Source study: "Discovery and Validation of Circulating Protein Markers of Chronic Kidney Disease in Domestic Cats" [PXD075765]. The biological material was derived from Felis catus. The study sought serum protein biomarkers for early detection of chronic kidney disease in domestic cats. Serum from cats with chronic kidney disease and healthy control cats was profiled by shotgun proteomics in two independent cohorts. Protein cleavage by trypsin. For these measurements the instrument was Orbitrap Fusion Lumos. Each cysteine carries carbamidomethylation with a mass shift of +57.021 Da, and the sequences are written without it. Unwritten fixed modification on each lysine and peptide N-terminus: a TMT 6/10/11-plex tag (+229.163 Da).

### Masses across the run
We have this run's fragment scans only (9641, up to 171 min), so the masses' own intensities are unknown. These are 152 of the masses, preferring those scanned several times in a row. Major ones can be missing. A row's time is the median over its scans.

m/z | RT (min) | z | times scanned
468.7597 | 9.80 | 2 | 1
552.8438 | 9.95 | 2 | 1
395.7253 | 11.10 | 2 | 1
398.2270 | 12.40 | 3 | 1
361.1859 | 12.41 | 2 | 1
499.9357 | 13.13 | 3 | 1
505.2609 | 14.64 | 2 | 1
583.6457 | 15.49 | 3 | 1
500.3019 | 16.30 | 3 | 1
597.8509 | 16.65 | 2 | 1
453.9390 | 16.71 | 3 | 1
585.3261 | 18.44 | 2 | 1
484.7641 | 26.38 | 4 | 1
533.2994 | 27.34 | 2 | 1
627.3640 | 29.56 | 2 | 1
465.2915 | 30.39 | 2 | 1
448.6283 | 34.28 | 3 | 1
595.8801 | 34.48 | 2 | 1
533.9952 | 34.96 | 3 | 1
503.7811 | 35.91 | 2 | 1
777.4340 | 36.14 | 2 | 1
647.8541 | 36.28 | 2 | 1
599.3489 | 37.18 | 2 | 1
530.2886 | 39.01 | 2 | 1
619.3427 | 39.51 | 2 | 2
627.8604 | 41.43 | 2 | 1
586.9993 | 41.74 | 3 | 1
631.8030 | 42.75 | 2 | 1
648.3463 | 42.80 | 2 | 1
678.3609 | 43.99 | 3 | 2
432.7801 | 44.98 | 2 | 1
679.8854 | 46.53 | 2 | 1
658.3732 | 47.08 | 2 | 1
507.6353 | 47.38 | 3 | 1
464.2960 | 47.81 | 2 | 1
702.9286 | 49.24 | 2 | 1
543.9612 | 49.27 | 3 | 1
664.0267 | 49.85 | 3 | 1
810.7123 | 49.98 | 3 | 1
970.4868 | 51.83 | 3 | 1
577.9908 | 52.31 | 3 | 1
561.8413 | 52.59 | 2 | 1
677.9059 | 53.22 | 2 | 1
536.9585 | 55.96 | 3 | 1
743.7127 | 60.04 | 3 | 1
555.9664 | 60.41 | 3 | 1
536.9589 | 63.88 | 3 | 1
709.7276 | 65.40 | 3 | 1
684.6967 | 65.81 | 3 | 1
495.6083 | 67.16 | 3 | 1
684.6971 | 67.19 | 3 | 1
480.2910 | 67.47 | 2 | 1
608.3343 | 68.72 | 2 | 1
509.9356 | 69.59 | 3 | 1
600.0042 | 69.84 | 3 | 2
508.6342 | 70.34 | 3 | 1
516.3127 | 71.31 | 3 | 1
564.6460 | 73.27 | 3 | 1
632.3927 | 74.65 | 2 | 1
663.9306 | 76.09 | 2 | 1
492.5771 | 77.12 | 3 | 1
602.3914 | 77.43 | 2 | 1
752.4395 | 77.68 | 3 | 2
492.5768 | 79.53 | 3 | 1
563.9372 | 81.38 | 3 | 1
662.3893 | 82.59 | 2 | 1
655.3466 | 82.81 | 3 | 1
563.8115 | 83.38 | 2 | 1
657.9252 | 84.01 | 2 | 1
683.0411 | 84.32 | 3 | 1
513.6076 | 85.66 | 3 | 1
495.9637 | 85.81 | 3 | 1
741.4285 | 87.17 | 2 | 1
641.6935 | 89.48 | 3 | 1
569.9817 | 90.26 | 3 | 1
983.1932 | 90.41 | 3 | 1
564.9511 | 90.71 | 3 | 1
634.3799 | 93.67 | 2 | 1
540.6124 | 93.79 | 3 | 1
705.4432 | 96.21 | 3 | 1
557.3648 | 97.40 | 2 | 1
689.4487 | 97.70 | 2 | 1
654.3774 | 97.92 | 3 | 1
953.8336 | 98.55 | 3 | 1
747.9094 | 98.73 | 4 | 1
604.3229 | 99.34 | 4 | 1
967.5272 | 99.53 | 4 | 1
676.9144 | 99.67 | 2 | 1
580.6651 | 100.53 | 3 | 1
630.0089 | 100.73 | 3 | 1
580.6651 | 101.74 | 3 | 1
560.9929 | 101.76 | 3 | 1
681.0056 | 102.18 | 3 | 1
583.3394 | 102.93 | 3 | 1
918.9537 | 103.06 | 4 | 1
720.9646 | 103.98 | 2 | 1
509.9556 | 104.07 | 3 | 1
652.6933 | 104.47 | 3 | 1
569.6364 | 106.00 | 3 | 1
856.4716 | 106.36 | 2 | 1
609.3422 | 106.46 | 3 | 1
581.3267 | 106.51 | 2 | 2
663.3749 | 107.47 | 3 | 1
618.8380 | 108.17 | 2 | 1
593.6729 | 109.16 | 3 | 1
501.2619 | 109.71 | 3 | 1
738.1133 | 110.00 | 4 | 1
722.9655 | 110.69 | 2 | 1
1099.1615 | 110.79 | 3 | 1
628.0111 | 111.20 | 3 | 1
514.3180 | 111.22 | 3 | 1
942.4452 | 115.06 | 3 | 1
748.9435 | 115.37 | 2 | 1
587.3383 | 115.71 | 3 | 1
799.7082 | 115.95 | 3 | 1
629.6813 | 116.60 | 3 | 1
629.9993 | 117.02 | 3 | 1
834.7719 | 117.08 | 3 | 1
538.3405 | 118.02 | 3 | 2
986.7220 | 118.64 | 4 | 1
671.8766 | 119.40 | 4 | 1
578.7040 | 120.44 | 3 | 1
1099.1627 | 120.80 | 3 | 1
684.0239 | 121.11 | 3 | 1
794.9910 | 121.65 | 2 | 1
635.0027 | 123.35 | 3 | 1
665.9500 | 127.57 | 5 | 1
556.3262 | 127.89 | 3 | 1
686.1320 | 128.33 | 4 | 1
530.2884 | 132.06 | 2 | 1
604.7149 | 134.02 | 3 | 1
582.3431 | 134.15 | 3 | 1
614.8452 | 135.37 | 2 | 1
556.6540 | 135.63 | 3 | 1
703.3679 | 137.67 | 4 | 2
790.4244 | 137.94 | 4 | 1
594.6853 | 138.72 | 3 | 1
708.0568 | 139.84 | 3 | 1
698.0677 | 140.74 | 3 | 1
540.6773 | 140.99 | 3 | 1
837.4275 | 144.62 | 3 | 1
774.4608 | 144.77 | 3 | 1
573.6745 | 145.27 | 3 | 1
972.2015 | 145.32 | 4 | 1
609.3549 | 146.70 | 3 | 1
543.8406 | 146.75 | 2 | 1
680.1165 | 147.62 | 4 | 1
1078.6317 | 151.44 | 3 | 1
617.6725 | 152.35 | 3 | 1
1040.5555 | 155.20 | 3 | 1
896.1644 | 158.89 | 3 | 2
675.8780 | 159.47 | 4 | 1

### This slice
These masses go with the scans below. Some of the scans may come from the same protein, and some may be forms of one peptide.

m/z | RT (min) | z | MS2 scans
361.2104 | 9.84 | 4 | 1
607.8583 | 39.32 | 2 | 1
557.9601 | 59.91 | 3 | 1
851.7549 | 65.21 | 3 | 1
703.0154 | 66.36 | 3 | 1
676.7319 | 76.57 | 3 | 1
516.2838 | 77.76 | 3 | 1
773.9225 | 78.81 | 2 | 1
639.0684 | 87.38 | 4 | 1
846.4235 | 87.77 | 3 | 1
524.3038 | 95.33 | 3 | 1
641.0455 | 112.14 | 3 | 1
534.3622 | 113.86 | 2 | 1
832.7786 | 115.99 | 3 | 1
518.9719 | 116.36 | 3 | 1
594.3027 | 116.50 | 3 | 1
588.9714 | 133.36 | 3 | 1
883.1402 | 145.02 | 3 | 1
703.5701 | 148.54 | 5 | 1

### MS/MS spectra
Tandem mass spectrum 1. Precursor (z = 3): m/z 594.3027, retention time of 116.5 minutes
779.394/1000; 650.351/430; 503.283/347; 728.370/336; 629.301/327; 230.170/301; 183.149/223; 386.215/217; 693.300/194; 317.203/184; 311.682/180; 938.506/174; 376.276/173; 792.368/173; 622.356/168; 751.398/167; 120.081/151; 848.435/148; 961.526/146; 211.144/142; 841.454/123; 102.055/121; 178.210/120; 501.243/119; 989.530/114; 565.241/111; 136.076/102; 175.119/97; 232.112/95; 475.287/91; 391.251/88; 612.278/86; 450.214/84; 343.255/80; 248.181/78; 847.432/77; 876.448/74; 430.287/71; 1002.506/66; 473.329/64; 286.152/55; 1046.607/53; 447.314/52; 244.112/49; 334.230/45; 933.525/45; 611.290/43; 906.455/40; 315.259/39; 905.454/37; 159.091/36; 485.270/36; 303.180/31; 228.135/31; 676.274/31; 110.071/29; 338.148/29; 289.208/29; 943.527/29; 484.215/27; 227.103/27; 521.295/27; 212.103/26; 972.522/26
Ions assigned:
y(1)	175.119
y(2)	303.180
y(3)	450.214
y(4)	565.241
y(5)	693.300
y(6)	792.368
y(7)	905.454
y(8)	1002.506
b(1)	317.203
b(2)	503.283
b(3)	650.351
b(4)	779.394
b(5)	876.448
b(6)	989.530
y(2)-17	286.152
y(3)-64	386.215
y(4)-64	501.243
y(5)-64	629.301
y(5)-17	676.274
y(5)-18^2	338.148
y(6)-64	728.370
y(7)-64	841.454
y(8)-64	938.506
b(2)-18	485.270
a(1)	289.208
a(2)	475.287
a(3)	622.356
a(4)	751.398
int PL-28	183.149
int PL	211.144
int EP	227.103
int VQ	228.135
imm E	102.055
imm F	120.081
imm W	159.091
intact tag	230.170
y(7) 13C	906.455
Putative IDs:
1. SWFEPLVQDM(ox)QR (confidence 99%)
From: Apolipoprotein E (NOP53, A0ABI7Y5R7)

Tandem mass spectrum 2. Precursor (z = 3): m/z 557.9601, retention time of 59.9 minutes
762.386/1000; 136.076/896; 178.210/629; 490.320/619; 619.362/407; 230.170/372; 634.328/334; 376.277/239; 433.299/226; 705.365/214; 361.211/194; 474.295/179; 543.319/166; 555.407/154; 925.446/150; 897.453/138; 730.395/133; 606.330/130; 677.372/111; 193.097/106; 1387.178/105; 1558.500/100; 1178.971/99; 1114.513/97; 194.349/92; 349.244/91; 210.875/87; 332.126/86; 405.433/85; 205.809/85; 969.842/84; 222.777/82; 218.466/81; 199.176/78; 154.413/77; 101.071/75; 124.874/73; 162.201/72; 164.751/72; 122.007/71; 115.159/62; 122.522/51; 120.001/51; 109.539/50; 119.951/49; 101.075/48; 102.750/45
Ions assigned:
y(1)	376.277
y(2)	433.299
y(3)	490.320
y(4)	619.362
b(1)	361.211
b(2)	474.295
b(3)	634.328
b(4)	705.365
b(5)	762.386
b(6)	925.446
y(5)-17	730.395
a(3)	606.330
a(4)	677.372
a(6)	897.453
imm Q	101.071
imm Y	136.076
intact tag	230.170
Putative IDs:
1. MLCAGYQEGGK (confidence 99%)
From: Coagulation factor XI (F11, A0ABI7X5B0)

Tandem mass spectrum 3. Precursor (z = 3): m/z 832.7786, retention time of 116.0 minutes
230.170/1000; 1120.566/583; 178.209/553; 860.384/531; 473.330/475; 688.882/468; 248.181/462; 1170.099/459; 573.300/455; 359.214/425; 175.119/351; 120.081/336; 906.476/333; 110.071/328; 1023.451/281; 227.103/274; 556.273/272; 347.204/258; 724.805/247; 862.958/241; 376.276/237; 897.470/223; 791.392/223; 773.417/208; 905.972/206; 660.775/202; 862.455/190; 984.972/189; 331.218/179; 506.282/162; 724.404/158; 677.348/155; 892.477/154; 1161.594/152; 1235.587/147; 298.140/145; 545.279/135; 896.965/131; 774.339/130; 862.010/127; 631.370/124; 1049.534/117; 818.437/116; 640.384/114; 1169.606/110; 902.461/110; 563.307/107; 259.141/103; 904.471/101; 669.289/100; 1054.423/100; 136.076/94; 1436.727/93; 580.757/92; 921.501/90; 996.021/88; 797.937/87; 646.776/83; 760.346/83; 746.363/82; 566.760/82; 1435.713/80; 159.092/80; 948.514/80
Ions assigned:
y(1)	175.119
y(3)	347.204
y(5)	573.300
y(7)	773.417
y(8)	902.461
y(9)	1049.534
y(10)	1120.566
y(11)	1235.587
y(16)^2	996.021
b(1)	359.214
b(2)	506.282
b(3)	563.307
b(4)	677.348
b(5)	791.392
b(6)	904.471
b(7)^2	631.370
b(8)^2	688.882
b(9)^2	724.404
b(10)^2	797.937
b(11)^2	862.455
b(12)^2	905.972
b(17)^2	1161.594
y(2)-17	259.141
y(5)-17	556.273
b(12)-18^2	896.965
b(12)-17^2	897.470
a(1)	331.218
int PE	227.103
int PEA	298.140
imm F	120.081
intact tag	230.170
b(11)^2 13C	862.958
b(12)^2 13C	906.476
Putative IDs:
1. EFGNNLKDAFESIPEATR (confidence 99%)
From: Apolipoprotein C-I (APOC1, P0DM82)

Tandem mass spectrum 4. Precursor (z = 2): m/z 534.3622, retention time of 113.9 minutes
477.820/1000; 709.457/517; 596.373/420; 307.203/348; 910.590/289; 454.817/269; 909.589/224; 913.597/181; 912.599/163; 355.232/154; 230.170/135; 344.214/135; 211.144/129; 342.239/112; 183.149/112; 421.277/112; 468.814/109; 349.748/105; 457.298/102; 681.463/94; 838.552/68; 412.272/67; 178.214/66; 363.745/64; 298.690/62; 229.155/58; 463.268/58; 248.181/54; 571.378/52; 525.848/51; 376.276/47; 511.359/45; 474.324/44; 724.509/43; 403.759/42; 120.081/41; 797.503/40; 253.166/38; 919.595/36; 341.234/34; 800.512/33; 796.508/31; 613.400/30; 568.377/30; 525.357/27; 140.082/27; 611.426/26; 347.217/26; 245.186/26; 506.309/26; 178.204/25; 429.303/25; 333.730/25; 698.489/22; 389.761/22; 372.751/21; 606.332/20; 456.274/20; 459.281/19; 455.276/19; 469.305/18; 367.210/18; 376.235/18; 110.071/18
Ions assigned:
y(2)	245.186
y(3)	342.239
y(5)	611.426
y(6)	724.509
b(1)	344.214
b(2)	457.298
b(3)	613.400
b(4)^2	363.745
b(5)^2	412.272
b(6)^2	468.814
b(3)-17	596.373
b(4)-17	709.457
b(4)-17^2	355.232
b(5)-17^2	403.759
b(6)-17	919.595
a(2)	429.303
parent-18^2	525.357
parent-17^2	525.848
intact tag	230.170
Putative IDs:
1. NLRLPLL (confidence 98%)
From: Apolipoprotein C-I (APOC1, P0DM82)

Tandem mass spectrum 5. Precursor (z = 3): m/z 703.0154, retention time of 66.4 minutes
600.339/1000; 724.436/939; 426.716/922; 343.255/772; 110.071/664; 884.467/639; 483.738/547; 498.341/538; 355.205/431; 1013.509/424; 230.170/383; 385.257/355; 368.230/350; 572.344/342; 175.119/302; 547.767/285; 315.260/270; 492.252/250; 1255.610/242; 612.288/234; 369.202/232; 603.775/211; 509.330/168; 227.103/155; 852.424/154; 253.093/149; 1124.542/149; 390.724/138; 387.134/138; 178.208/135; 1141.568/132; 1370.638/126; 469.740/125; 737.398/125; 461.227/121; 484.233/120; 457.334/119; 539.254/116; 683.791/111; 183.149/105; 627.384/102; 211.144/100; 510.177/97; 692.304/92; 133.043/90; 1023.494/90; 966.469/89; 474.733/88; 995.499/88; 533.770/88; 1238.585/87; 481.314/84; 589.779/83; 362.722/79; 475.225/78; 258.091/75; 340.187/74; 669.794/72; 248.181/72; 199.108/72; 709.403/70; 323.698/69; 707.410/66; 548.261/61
Ions assigned:
y(1)	175.119
y(3)	385.257
y(4)	498.341
y(5)	627.384
y(6)	724.436
y(6)^2	362.722
y(7)	884.467
y(8)	1013.509
y(9)	1141.568
y(10)	1255.610
y(11)	1370.638
b(1)	343.255
b(3)	600.339
b(4)	737.398
b(4)^2	369.202
b(5)	852.424
b(5)^2	426.716
b(6)	966.469
b(6)^2	483.738
b(7)^2	547.767
b(8)^2	612.288
b(9)^2	692.304
y(3)-17	368.230
y(4)-17	481.314
y(6)-17	707.410
y(8)-18	995.499
y(9)-17	1124.542
y(10)-17	1238.585
b(6)-18^2	474.733
b(6)-17^2	475.225
b(7)-17^2	539.254
b(8)-17^2	603.775
b(9)-17^2	683.791
a(1)	315.260
a(3)	572.344
a(4)	709.403
int LP-28	183.149
int PE-28	199.108
int LP	211.144
int PE	227.103
int HD	253.093
int PC	258.091
int PEL	340.187
int ECP	387.134
int PCHD	510.177
imm H	110.071
imm C(cam)	133.043
intact tag	230.170
Putative IDs:
1. LPCHDNQECPELPLR (confidence 99%)
From: Fibulin-1 (FBLN1, A0ABI7Y0T1)

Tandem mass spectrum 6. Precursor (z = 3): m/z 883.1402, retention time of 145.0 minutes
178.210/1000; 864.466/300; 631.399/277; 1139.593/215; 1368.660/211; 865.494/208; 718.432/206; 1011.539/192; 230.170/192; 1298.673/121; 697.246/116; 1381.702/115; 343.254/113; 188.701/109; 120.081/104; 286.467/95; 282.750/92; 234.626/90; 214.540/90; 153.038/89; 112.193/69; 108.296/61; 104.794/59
Ions assigned:
y(4)	631.399
y(5)	718.432
y(6)	865.494
b(1)	343.254
b(6)	864.466
b(7)	1011.539
b(8)	1139.593
b(11)	1368.660
imm F	120.081
intact tag	230.170
Putative IDs:
1. LFTDTGFQGGDVTTIFSPSAK (confidence 90%)
From: Coagulation factor XI (F11, A0ABI7X5B0)

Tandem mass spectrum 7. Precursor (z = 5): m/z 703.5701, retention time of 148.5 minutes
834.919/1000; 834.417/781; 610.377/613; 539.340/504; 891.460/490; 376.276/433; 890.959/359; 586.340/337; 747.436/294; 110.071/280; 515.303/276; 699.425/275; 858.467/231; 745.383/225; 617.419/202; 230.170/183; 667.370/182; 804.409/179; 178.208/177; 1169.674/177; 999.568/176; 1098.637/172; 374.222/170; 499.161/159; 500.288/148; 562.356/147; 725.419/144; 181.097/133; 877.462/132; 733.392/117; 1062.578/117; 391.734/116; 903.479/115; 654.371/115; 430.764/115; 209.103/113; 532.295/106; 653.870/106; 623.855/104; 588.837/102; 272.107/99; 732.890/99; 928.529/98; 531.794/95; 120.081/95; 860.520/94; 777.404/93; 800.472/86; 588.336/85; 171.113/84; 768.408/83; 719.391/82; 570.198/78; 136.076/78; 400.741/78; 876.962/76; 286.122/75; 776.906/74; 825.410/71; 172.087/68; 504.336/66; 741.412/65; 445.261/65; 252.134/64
Ions assigned:
y(1)	376.276
y(2)	539.340
y(3)	610.377
y(4)	747.436
y(4)^2	374.222
y(5)	860.520
y(5)^2	430.764
y(7)	1062.578
y(7)^2	531.794
y(8)^2	588.336
y(9)^2	623.855
y(10)^2	667.370
y(11)^2	732.890
y(12)^2	768.408
b(3)	515.303
b(4)	586.340
b(5)	699.425
b(6)	800.472
b(7)	928.529
b(8)	999.568
b(9)	1098.637
b(10)	1169.674
b(11)^2	653.870
b(12)^2	719.391
b(13)^2	776.906
b(14)^2	834.417
b(15)^2	890.959
b(14)-18^2	825.410
int AV	171.113
int AH	209.103
int HMDD	499.161
imm H	110.071
imm Y	136.076
intact tag	230.170
y(7)^2 13C	532.295
y(8)^2 13C	588.837
b(11)^2 13C	654.371
y(11)^2 13C	733.392
b(13)^2 13C	777.404
b(14)^2 13C	834.919
b(15)^2 13C	891.460
Putative IDs:
1. VADALTQAVAHMDDLPTAMSALSDLHAYK (confidence 99%)
From: Hemoglobin subunit alpha (HBA, P07405) (or a close relative)

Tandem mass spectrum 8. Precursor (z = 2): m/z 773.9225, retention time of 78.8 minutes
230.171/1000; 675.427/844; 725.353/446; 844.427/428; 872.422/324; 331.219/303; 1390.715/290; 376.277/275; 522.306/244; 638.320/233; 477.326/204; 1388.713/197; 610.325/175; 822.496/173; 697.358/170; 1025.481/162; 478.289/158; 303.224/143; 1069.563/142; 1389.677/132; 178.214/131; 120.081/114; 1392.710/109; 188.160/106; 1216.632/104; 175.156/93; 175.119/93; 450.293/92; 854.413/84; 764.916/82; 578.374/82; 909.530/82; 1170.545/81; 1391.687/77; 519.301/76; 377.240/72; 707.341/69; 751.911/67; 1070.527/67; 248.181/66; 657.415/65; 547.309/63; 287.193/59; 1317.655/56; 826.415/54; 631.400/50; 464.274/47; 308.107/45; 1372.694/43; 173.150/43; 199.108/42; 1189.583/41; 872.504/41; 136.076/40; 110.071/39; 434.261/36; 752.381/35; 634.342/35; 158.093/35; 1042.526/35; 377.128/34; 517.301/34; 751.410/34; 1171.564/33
Ions assigned:
y(1)	376.277
y(2)	477.326
y(3)	578.374
y(4)	675.427
y(5)	822.496
y(6)	909.530
y(7)	1069.563
y(8)	1216.632
b(1)	331.219
b(2)	478.289
b(3)	638.320
b(4)	725.353
b(5)	872.422
b(7)	1070.527
b(8)	1171.564
y(4)-18	657.415
b(4)-18	707.341
b(5)-18	854.413
a(1)	303.224
a(2)	450.293
a(3)	610.325
a(4)	697.358
a(5)	844.427
a(7)	1042.526
parent-18^2	764.916
int PT	199.108
int FC	308.107
imm F	120.081
intact tag	230.171
Putative IDs:
1. TFCSFPTTK (confidence 99%)
From: Hemoglobin subunit alpha (HBA, P07405) (or a close relative)

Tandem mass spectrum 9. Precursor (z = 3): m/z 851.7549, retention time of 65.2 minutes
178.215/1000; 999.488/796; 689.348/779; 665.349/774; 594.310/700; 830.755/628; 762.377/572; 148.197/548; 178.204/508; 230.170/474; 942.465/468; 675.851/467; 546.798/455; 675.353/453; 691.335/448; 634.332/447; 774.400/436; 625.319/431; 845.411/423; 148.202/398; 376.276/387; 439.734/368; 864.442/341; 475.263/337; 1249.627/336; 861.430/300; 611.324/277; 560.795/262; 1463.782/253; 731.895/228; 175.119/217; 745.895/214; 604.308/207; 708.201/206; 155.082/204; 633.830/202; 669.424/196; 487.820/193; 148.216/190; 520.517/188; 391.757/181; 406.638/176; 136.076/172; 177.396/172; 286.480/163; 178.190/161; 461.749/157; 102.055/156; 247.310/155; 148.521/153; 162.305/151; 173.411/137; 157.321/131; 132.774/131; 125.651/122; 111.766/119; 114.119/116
Ions assigned:
y(1)	175.119
y(4)	475.263
y(5)	604.308
y(6)	691.335
y(7)	762.377
b(5)^2	439.734
b(7)^2	560.795
b(8)	1249.627
b(8)^2	625.319
b(9)^2	689.348
b(10)^2	745.895
b(11)^2	774.400
y(8)-64	845.411
y(9)-64	942.465
y(10)-64	999.488
b(5)-17	861.430
imm E	102.055
imm Y	136.076
intact tag	230.170
Putative IDs:
1. AYREELEEQLGPM(ox)ASETQAR (confidence 99%)
From: Apolipoprotein E (NOP53, A0ABI7Y5R7)

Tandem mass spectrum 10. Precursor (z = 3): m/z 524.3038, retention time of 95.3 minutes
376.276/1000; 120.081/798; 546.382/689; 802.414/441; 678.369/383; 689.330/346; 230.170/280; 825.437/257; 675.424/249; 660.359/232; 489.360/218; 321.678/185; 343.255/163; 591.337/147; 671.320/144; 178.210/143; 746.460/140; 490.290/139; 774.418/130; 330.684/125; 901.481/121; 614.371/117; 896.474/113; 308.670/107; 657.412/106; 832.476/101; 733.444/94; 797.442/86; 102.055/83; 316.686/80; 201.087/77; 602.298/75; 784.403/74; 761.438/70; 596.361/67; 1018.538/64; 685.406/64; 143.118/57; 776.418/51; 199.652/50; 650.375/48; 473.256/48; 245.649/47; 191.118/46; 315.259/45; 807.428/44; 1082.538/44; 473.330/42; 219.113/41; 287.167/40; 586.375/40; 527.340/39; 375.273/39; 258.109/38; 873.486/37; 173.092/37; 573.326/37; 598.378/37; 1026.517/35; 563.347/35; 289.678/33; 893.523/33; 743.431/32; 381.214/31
Ions assigned:
y(1)	376.276
y(2)	489.360
y(3)	546.382
y(4)	675.424
y(5)	746.460
y(6)	893.523
b(1)	343.255
b(2)	490.290
b(3)	591.337
b(4)	678.369
b(5)	825.437
b(6)	896.474
b(8)	1082.538
y(4)-18	657.412
b(3)-64	527.340
b(3)-18	573.326
b(4)-64	614.371
b(4)-18	660.359
b(5)-64	761.438
b(5)-18	807.428
b(6)-64	832.476
b(8)-64	1018.538
a(1)	315.259
a(3)	563.347
a(4)	650.375
a(5)	797.442
int AE-28	173.092
int FA-28	191.118
int AE	201.087
int FA	219.113
int AEG	258.109
imm E	102.055
imm F	120.081
intact tag	230.170
Putative IDs:
1. LM(ox)TSFAEGLK (confidence 99%)
From: Apolipoprotein C-I (APOC1, P0DM82)

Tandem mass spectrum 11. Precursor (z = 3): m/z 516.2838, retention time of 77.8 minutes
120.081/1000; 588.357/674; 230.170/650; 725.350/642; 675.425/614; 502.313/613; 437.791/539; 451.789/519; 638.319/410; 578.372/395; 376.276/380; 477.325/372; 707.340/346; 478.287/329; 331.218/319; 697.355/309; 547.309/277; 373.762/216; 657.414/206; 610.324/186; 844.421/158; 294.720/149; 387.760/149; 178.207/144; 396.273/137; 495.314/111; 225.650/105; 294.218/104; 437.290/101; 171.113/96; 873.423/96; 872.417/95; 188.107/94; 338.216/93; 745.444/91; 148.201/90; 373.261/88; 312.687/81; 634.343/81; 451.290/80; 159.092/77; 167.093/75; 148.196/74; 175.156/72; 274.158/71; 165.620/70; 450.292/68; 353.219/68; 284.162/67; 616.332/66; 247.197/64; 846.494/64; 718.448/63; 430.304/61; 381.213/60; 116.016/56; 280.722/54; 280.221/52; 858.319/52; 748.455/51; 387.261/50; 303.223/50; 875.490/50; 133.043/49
The same neutral mass as scan 8, at another charge. The peaks in common include that scan's b(2), b(3), b(4), b(5), y(1), y(2), y(3) and y(4).
Ions assigned:
y(1)	376.276
y(2)	477.325
y(3)	578.372
y(4)	675.425
y(4)^2	338.216
b(1)	331.218
b(2)	478.287
b(3)	638.319
b(4)	725.350
b(5)	872.417
y(4)-18	657.414
b(4)-18	707.340
a(1)	303.223
a(2)	450.292
a(3)	610.324
a(4)	697.355
a(5)	844.421
imm F	120.081
imm C(cam)	133.043
intact tag	230.170
b(5) 13C	873.423
Putative IDs:
1. TFCSFPTTK (confidence 99%)
From: Hemoglobin subunit alpha (HBA, P07405) (or a close relative)

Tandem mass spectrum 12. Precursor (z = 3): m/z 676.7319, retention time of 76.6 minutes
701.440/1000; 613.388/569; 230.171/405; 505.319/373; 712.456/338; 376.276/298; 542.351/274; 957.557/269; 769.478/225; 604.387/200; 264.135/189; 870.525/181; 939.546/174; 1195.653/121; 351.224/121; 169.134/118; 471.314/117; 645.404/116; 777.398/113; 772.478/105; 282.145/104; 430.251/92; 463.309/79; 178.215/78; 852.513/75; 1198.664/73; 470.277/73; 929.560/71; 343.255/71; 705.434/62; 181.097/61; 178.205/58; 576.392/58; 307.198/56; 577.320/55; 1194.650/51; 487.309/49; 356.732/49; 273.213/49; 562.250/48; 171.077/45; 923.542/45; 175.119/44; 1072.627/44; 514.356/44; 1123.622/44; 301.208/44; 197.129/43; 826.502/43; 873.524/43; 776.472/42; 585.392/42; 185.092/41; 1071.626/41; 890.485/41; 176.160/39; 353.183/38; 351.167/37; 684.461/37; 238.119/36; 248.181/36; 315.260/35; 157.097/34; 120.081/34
Ions assigned:
y(1)	376.276
y(2)	505.319
y(3)	604.387
y(4)	701.440
y(4)^2	351.224
y(5)	772.478
y(6)	873.524
y(8)	1071.626
b(1)	343.255
b(2)	471.314
b(3)	542.351
b(4)	613.388
b(5)	712.456
b(6)	769.478
b(7)	870.525
b(8)	957.557
y(2)-18	487.309
b(7)-18	852.513
b(8)-18	939.546
a(1)	315.260
a(3)	514.356
a(4)	585.392
a(5)	684.461
a(8)	929.560
int VG	157.097
int PV-28	169.134
int SP	185.092
int PV	197.129
intact tag	230.171
y(8) 13C	1072.627
Putative IDs:
1. LQAAVGTSPTTAPVEK (confidence 99%)
From: Apolipoprotein E (NOP53, A0ABI7Y5R7)
Looks chimeric with: AEFAEISK, 2+, precursor 676.90. Ions: b(2) 430.251, y(2) 463.309, y(3) 576.392, b(3) 577.320, y(4) 705.434, y(5) 776.472, b(5) 777.398, b(6) 890.485, y(6) 923.542

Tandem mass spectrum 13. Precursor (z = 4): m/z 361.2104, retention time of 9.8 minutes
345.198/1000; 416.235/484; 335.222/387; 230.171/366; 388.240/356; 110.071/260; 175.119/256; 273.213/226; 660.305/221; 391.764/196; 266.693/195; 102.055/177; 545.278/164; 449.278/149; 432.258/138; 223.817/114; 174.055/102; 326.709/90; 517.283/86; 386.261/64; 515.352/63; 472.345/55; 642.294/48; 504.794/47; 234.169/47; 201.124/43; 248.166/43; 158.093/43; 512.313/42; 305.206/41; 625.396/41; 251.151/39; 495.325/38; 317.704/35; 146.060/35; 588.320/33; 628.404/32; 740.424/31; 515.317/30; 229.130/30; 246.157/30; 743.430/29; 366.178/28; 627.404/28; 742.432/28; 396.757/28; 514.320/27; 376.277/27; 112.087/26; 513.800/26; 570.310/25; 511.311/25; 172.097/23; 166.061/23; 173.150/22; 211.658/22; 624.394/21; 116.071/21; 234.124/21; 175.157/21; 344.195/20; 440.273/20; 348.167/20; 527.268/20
Ions assigned:
y(1)	175.119
y(2)^2	266.693
y(3)^2	335.222
y(3)^3	223.817
y(4)^2	391.764
y(5)^2	449.278
y(6)^2	513.800
b(1)	345.198
b(2)	416.235
b(3)	545.278
b(4)	660.305
y(1)-17	158.093
y(2)-17	515.352
y(3)-17^2	326.709
y(5)-18^2	440.273
y(6)-18^2	504.794
b(3)-18	527.268
b(4)-18	642.294
a(2)	388.240
a(3)	517.283
int LH	251.151
int DLH	366.178
int HK	495.325
imm E	102.055
imm H	110.071
imm R-17	112.087
intact tag	230.171
Putative IDs:
1. DAEDLHKR (confidence 99%)
From: Apolipoprotein E (NOP53, A0ABI7Y5R7)

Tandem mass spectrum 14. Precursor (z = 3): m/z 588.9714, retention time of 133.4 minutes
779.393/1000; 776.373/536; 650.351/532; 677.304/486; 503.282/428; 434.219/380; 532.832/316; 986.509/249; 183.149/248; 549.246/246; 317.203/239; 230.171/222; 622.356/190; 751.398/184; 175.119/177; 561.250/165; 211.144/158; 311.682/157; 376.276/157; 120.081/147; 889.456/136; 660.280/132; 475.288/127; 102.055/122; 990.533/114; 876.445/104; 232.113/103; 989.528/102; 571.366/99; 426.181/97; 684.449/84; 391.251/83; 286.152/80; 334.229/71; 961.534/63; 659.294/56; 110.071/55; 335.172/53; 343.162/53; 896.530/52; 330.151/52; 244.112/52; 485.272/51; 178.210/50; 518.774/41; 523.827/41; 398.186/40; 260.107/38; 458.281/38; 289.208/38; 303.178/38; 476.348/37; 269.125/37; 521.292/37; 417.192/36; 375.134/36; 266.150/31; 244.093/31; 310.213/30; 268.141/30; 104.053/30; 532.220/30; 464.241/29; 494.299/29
Compared with scan 1, this peptide measures about 15.99 Da lighter. The peaks in common include that scan's b(1), b(2), b(3), b(4), b(5), b(6), y(1) and y(2). Moved by the same mass: scan 1's y(3) to 434.219, y(4) to 549.246, y(5) to 677.304, y(6) to 776.373, y(7) to 889.456.
Ions assigned:
y(1)	175.119
y(2)	303.178
y(3)	434.219
y(4)	549.246
y(5)	677.304
y(6)	776.373
y(7)	889.456
y(8)	986.509
b(1)	317.203
b(2)	503.282
b(3)	650.351
b(4)	779.393
b(5)	876.445
b(6)	989.528
y(2)-17	286.152
y(3)-17	417.192
y(4)-17	532.220
y(5)-18	659.294
y(5)-17	660.280
y(5)-18^2	330.151
b(2)-18	485.272
a(1)	289.208
a(2)	475.288
a(3)	622.356
a(4)	751.398
a(6)	961.534
int PL-28	183.149
int PL	211.144
int MQ-28	232.113
int QD	244.093
int MQ	260.107
int PLV	310.213
int VQD	343.162
int QDM	375.134
imm E	102.055
imm M	104.053
imm F	120.081
intact tag	230.171
b(6) 13C	990.533
Putative IDs:
1. SWFEPLVQDMQR (confidence 99%)
From: Apolipoprotein E (NOP53, A0ABI7Y5R7)

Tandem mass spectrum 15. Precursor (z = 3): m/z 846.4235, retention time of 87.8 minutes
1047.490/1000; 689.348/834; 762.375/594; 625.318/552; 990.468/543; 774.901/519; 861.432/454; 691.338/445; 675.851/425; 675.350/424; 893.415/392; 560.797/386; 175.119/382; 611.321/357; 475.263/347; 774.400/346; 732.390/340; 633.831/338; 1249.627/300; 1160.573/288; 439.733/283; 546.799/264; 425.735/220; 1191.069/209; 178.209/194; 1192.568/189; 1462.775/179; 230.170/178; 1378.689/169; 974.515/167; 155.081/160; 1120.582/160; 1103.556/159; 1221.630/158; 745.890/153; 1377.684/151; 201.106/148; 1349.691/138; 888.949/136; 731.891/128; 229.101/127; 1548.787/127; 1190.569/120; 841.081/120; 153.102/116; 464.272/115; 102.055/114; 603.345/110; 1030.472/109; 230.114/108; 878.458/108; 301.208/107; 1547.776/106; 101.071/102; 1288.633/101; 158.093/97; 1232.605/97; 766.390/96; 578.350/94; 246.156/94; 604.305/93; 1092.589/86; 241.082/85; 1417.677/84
Compared with scan 9, the neutral mass is about 15.99 Da lighter. Shared peaks include that scan's b(9)^2, b(10)^2, b(11)^2, y(1), y(4), y(5), y(6) and y(7).
Ions assigned:
y(1)	175.119
y(2)	246.156
y(4)	475.263
y(5)	604.305
y(6)	691.338
y(7)	762.375
y(8)	893.415
y(9)	990.468
y(10)	1047.490
y(11)	1160.573
y(12)	1288.633
y(13)	1417.677
b(1)	301.208
b(2)	464.272
b(5)	878.458
b(5)^2	439.733
b(7)	1120.582
b(7)^2	560.797
b(8)	1249.627
b(8)^2	625.318
b(9)	1377.684
b(9)^2	689.348
b(10)^2	745.890
b(11)^2	774.400
y(1)-17	158.093
y(10)-17	1030.472
b(3)-17	603.345
b(4)-17	732.390
b(5)-17	861.432
b(6)-17	974.515
b(7)-17	1103.556
b(8)-17	1232.605
a(7)	1092.589
a(8)	1221.630
a(9)	1349.691
int GP	155.081
int PM-28	201.106
int PM	229.101
int TQ	230.114
imm Q	101.071
imm E	102.055
intact tag	230.170
b(11)^2 13C	774.901
b(9) 13C	1378.689
Putative IDs:
1. AYREELEEQLGPMASETQAR (confidence 99%)
From: Apolipoprotein E (NOP53, A0ABI7Y5R7)

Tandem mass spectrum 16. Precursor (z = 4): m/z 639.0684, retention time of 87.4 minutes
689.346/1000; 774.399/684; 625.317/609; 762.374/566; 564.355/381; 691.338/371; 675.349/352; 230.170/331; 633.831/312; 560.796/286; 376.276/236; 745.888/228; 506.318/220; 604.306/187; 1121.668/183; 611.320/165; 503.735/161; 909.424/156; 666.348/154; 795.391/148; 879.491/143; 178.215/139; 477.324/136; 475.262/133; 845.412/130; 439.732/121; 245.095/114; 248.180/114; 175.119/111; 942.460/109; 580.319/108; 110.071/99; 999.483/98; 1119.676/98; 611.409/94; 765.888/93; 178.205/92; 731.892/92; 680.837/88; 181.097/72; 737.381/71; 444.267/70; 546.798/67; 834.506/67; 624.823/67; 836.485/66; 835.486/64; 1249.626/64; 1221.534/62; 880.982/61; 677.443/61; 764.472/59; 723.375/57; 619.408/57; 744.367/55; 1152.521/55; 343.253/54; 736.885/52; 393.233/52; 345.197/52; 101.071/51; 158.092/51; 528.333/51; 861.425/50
Same neutral mass as scan 9, at another charge, but 22 min later. Shared peaks include that scan's b(9)^2, b(10)^2, b(11)^2, y(1), y(4), y(5), y(6) and y(7).
Ions assigned:
y(1)	175.119
y(4)	475.262
y(5)	604.306
y(6)	691.338
y(7)	762.374
y(9)^2	503.735
b(5)^2	439.732
b(7)^2	560.796
b(8)	1249.626
b(8)^2	625.317
b(9)^2	689.346
b(10)^2	745.888
b(11)^2	774.399
y(1)-17	158.092
y(7)-18	744.367
y(8)-64	845.412
y(9)-64	942.460
y(10)-64	999.483
b(5)-17	861.425
b(9)-17^2	680.837
b(10)-18^2	736.885
b(10)-17^2	737.381
b(11)-17^2	765.888
int PM(ox)	245.095
imm Q	101.071
intact tag	230.170
Putative IDs:
1. AYREELEEQLGPM(ox)ASETQAR (confidence 99%)
From: Apolipoprotein E (NOP53, A0ABI7Y5R7)

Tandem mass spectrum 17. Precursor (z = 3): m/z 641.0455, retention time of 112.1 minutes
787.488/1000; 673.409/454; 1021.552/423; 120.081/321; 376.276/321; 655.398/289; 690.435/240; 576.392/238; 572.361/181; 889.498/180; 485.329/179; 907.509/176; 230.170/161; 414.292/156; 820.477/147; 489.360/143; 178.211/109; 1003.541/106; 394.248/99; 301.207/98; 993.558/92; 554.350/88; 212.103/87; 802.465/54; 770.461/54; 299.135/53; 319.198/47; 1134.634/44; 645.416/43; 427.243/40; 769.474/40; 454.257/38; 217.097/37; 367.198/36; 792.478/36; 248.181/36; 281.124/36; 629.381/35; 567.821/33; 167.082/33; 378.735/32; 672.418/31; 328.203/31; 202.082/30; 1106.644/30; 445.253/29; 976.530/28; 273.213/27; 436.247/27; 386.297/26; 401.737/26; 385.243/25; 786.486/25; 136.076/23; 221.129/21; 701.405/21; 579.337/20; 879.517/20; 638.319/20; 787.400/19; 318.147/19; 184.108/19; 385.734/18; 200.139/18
Ions assigned:
y(1)	376.276
y(2)	489.360
y(3)	576.392
y(4)	690.435
y(5)	787.488
y(5)^2	394.248
b(1)	301.207
b(2)	414.292
b(3)	485.329
b(4)	572.361
b(5)	673.409
b(6)	820.477
b(7)	907.509
b(8)	1021.552
b(9)	1134.634
y(4)-18	672.418
y(5)-18	769.474
y(5)-17	770.461
y(5)-18^2	385.243
y(5)-17^2	385.734
b(4)-18	554.350
b(5)-18	655.398
b(6)-18	802.465
b(7)-18	889.498
b(8)-18	1003.541
a(1)	273.213
a(2)	386.297
a(5)	645.416
a(6)	792.478
a(7)	879.517
a(8)	993.558
a(9)	1106.644
int PN-28	184.108
int SN	202.082
int PN	212.103
int PNS-18	281.124
int PNS	299.135
imm F	120.081
intact tag	230.170
Putative IDs:
1. AIASTFSNIPNSLK (confidence 99%)
From: Apolipoprotein C-I (APOC1, P0DM82)

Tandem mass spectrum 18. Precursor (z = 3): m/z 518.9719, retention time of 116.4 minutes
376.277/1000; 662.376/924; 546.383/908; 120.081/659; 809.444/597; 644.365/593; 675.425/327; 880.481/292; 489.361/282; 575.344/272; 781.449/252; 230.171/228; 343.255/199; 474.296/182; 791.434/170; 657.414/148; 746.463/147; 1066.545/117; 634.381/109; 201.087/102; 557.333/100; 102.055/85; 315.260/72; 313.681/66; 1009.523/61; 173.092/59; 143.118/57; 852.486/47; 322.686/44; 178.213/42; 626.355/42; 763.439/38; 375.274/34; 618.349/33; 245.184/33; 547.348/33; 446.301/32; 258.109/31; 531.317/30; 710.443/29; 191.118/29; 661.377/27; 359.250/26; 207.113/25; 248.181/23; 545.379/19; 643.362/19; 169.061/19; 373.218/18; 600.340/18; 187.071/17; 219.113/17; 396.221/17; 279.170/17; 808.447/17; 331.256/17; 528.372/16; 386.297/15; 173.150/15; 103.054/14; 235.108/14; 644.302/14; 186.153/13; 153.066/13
Against scan 10, this peptide measures about 16.00 Da lighter. Recurring here: scan 10's b(1), y(1), y(2), y(3), y(4) and y(5). Moved by the same mass: that scan's b(2) to 474.296, b(3) to 575.344, b(4) to 662.376, b(5) to 809.444, b(6) to 880.481.
Ions assigned:
y(1)	376.277
y(2)	489.361
y(2)^2	245.184
y(3)	546.383
y(4)	675.425
y(5)	746.463
b(1)	343.255
b(2)	474.296
b(3)	575.344
b(4)	662.376
b(5)	809.444
b(6)	880.481
b(7)	1009.523
b(8)	1066.545
y(1)-17	359.250
y(3)-18	528.372
y(4)-18	657.414
b(3)-18	557.333
b(4)-18	644.365
b(5)-18	791.434
a(1)	315.260
a(2)	446.301
a(3)	547.348
a(4)	634.381
a(5)	781.449
a(6)	852.486
int EG-18	169.061
int AE-28	173.092
int EG	187.071
int FA-28	191.118
int AE	201.087
int SF-28	207.113
int FA	219.113
int SF	235.108
int AEG	258.109
imm E	102.055
imm F	120.081
intact tag	230.171
Putative IDs:
1. LMTSFAEGLK (confidence 99%)
From: Apolipoprotein C-I (APOC1, P0DM82)

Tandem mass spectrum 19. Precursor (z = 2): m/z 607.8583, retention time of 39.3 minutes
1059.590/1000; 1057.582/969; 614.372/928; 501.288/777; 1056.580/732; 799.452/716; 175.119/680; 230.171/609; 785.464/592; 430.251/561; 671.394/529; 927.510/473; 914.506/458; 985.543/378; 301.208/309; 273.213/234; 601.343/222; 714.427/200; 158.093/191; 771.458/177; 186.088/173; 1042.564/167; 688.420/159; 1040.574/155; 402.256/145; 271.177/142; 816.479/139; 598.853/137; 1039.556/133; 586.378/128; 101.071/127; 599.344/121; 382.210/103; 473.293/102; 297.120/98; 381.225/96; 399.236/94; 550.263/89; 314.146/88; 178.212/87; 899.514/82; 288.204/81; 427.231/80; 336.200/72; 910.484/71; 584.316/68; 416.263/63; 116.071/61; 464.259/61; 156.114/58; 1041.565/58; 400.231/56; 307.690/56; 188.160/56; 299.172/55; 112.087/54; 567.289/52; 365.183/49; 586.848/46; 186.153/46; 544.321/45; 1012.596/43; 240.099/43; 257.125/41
Ions assigned:
y(1)	175.119
y(2)	288.204
y(3)	416.263
y(4)	544.321
y(5)	601.343
y(6)	714.427
y(7)	785.464
y(8)	914.506
b(1)	301.208
b(2)	430.251
b(3)	501.288
b(4)	614.372
b(5)	671.394
b(6)	799.452
b(7)	927.510
y(1)-17	158.093
y(2)-17	271.177
y(3)-17	399.236
y(5)-17	584.316
b(7)-17	910.484
a(1)	273.213
a(2)	402.256
a(3)	473.293
a(4)	586.378
a(6)	771.458
a(7)	899.514
parent-18^2	598.853
parent-17^2	599.344
int GQ	186.088
int QQ	257.125
int LGQ	299.172
int GQQ	314.146
int LGQQ	427.231
imm Q	101.071
imm R-17	112.087
intact tag	230.171
Putative IDs:
1. AEALGQQLR (confidence 99%)
From: Apolipoprotein E (NOP53, A0ABI7Y5R7)

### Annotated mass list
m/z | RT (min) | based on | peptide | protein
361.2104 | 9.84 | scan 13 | DAEDLHKR | NOP53
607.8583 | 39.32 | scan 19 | AEALGQQLR | NOP53
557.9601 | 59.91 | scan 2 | MLCAGYQEGGK | F11
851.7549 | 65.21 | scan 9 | AYREELEEQLGPM(ox)ASETQAR | NOP53
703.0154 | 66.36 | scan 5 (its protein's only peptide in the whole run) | LPCHDNQECPELPLR | FBLN1 (rests on one peptide)
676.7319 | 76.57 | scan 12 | LQAAVGTSPTTAPVEK | NOP53
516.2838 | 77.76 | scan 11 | TFCSFPTTK | HBA (or a close relative)
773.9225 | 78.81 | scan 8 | TFCSFPTTK | HBA (or a close relative)
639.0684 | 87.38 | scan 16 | AYREELEEQLGPM(ox)ASETQAR | NOP53
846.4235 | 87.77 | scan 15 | AYREELEEQLGPMASETQAR | NOP53
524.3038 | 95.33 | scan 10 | LM(ox)TSFAEGLK | APOC1
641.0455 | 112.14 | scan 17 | AIASTFSNIPNSLK | APOC1
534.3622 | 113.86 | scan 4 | NLRLPLL | APOC1
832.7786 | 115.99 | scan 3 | EFGNNLKDAFESIPEATR | APOC1
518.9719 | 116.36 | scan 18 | LMTSFAEGLK | APOC1
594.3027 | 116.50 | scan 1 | SWFEPLVQDM(ox)QR | NOP53
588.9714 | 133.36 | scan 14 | SWFEPLVQDMQR | NOP53
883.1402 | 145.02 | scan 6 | LFTDTGFQGGDVTTIFSPSAK | F11
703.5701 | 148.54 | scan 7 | VADALTQAVAHMDDLPTAMSALSDLHAYK | HBA (or a close relative)

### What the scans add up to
- Scans 1, 9, 12, 13, 14, 15, 16 and 19: 5 peptides of Apolipoprotein E (NOP53, A0ABI7Y5R7). These scans cover residues 304-323, 382-389, 438-446, 483-494 and 503-518 of its 519 residues.
- Scans 2 and 6: 2 peptides of Coagulation factor XI (F11, A0ABI7X5B0). These scans cover residues 24-44 and 558-568 of its 625 residues.
- Scans 3, 4, 10, 17 and 18: 4 peptides of Apolipoprotein C-I (APOC1, P0DM82). These scans cover residues 29-60 and 62-78 of its 78 residues.
- Scans 7, 8 and 11: 2 peptides of Hemoglobin subunit alpha (HBA, P07405). These scans cover residues 32-40 and 62-90 of its 141 residues.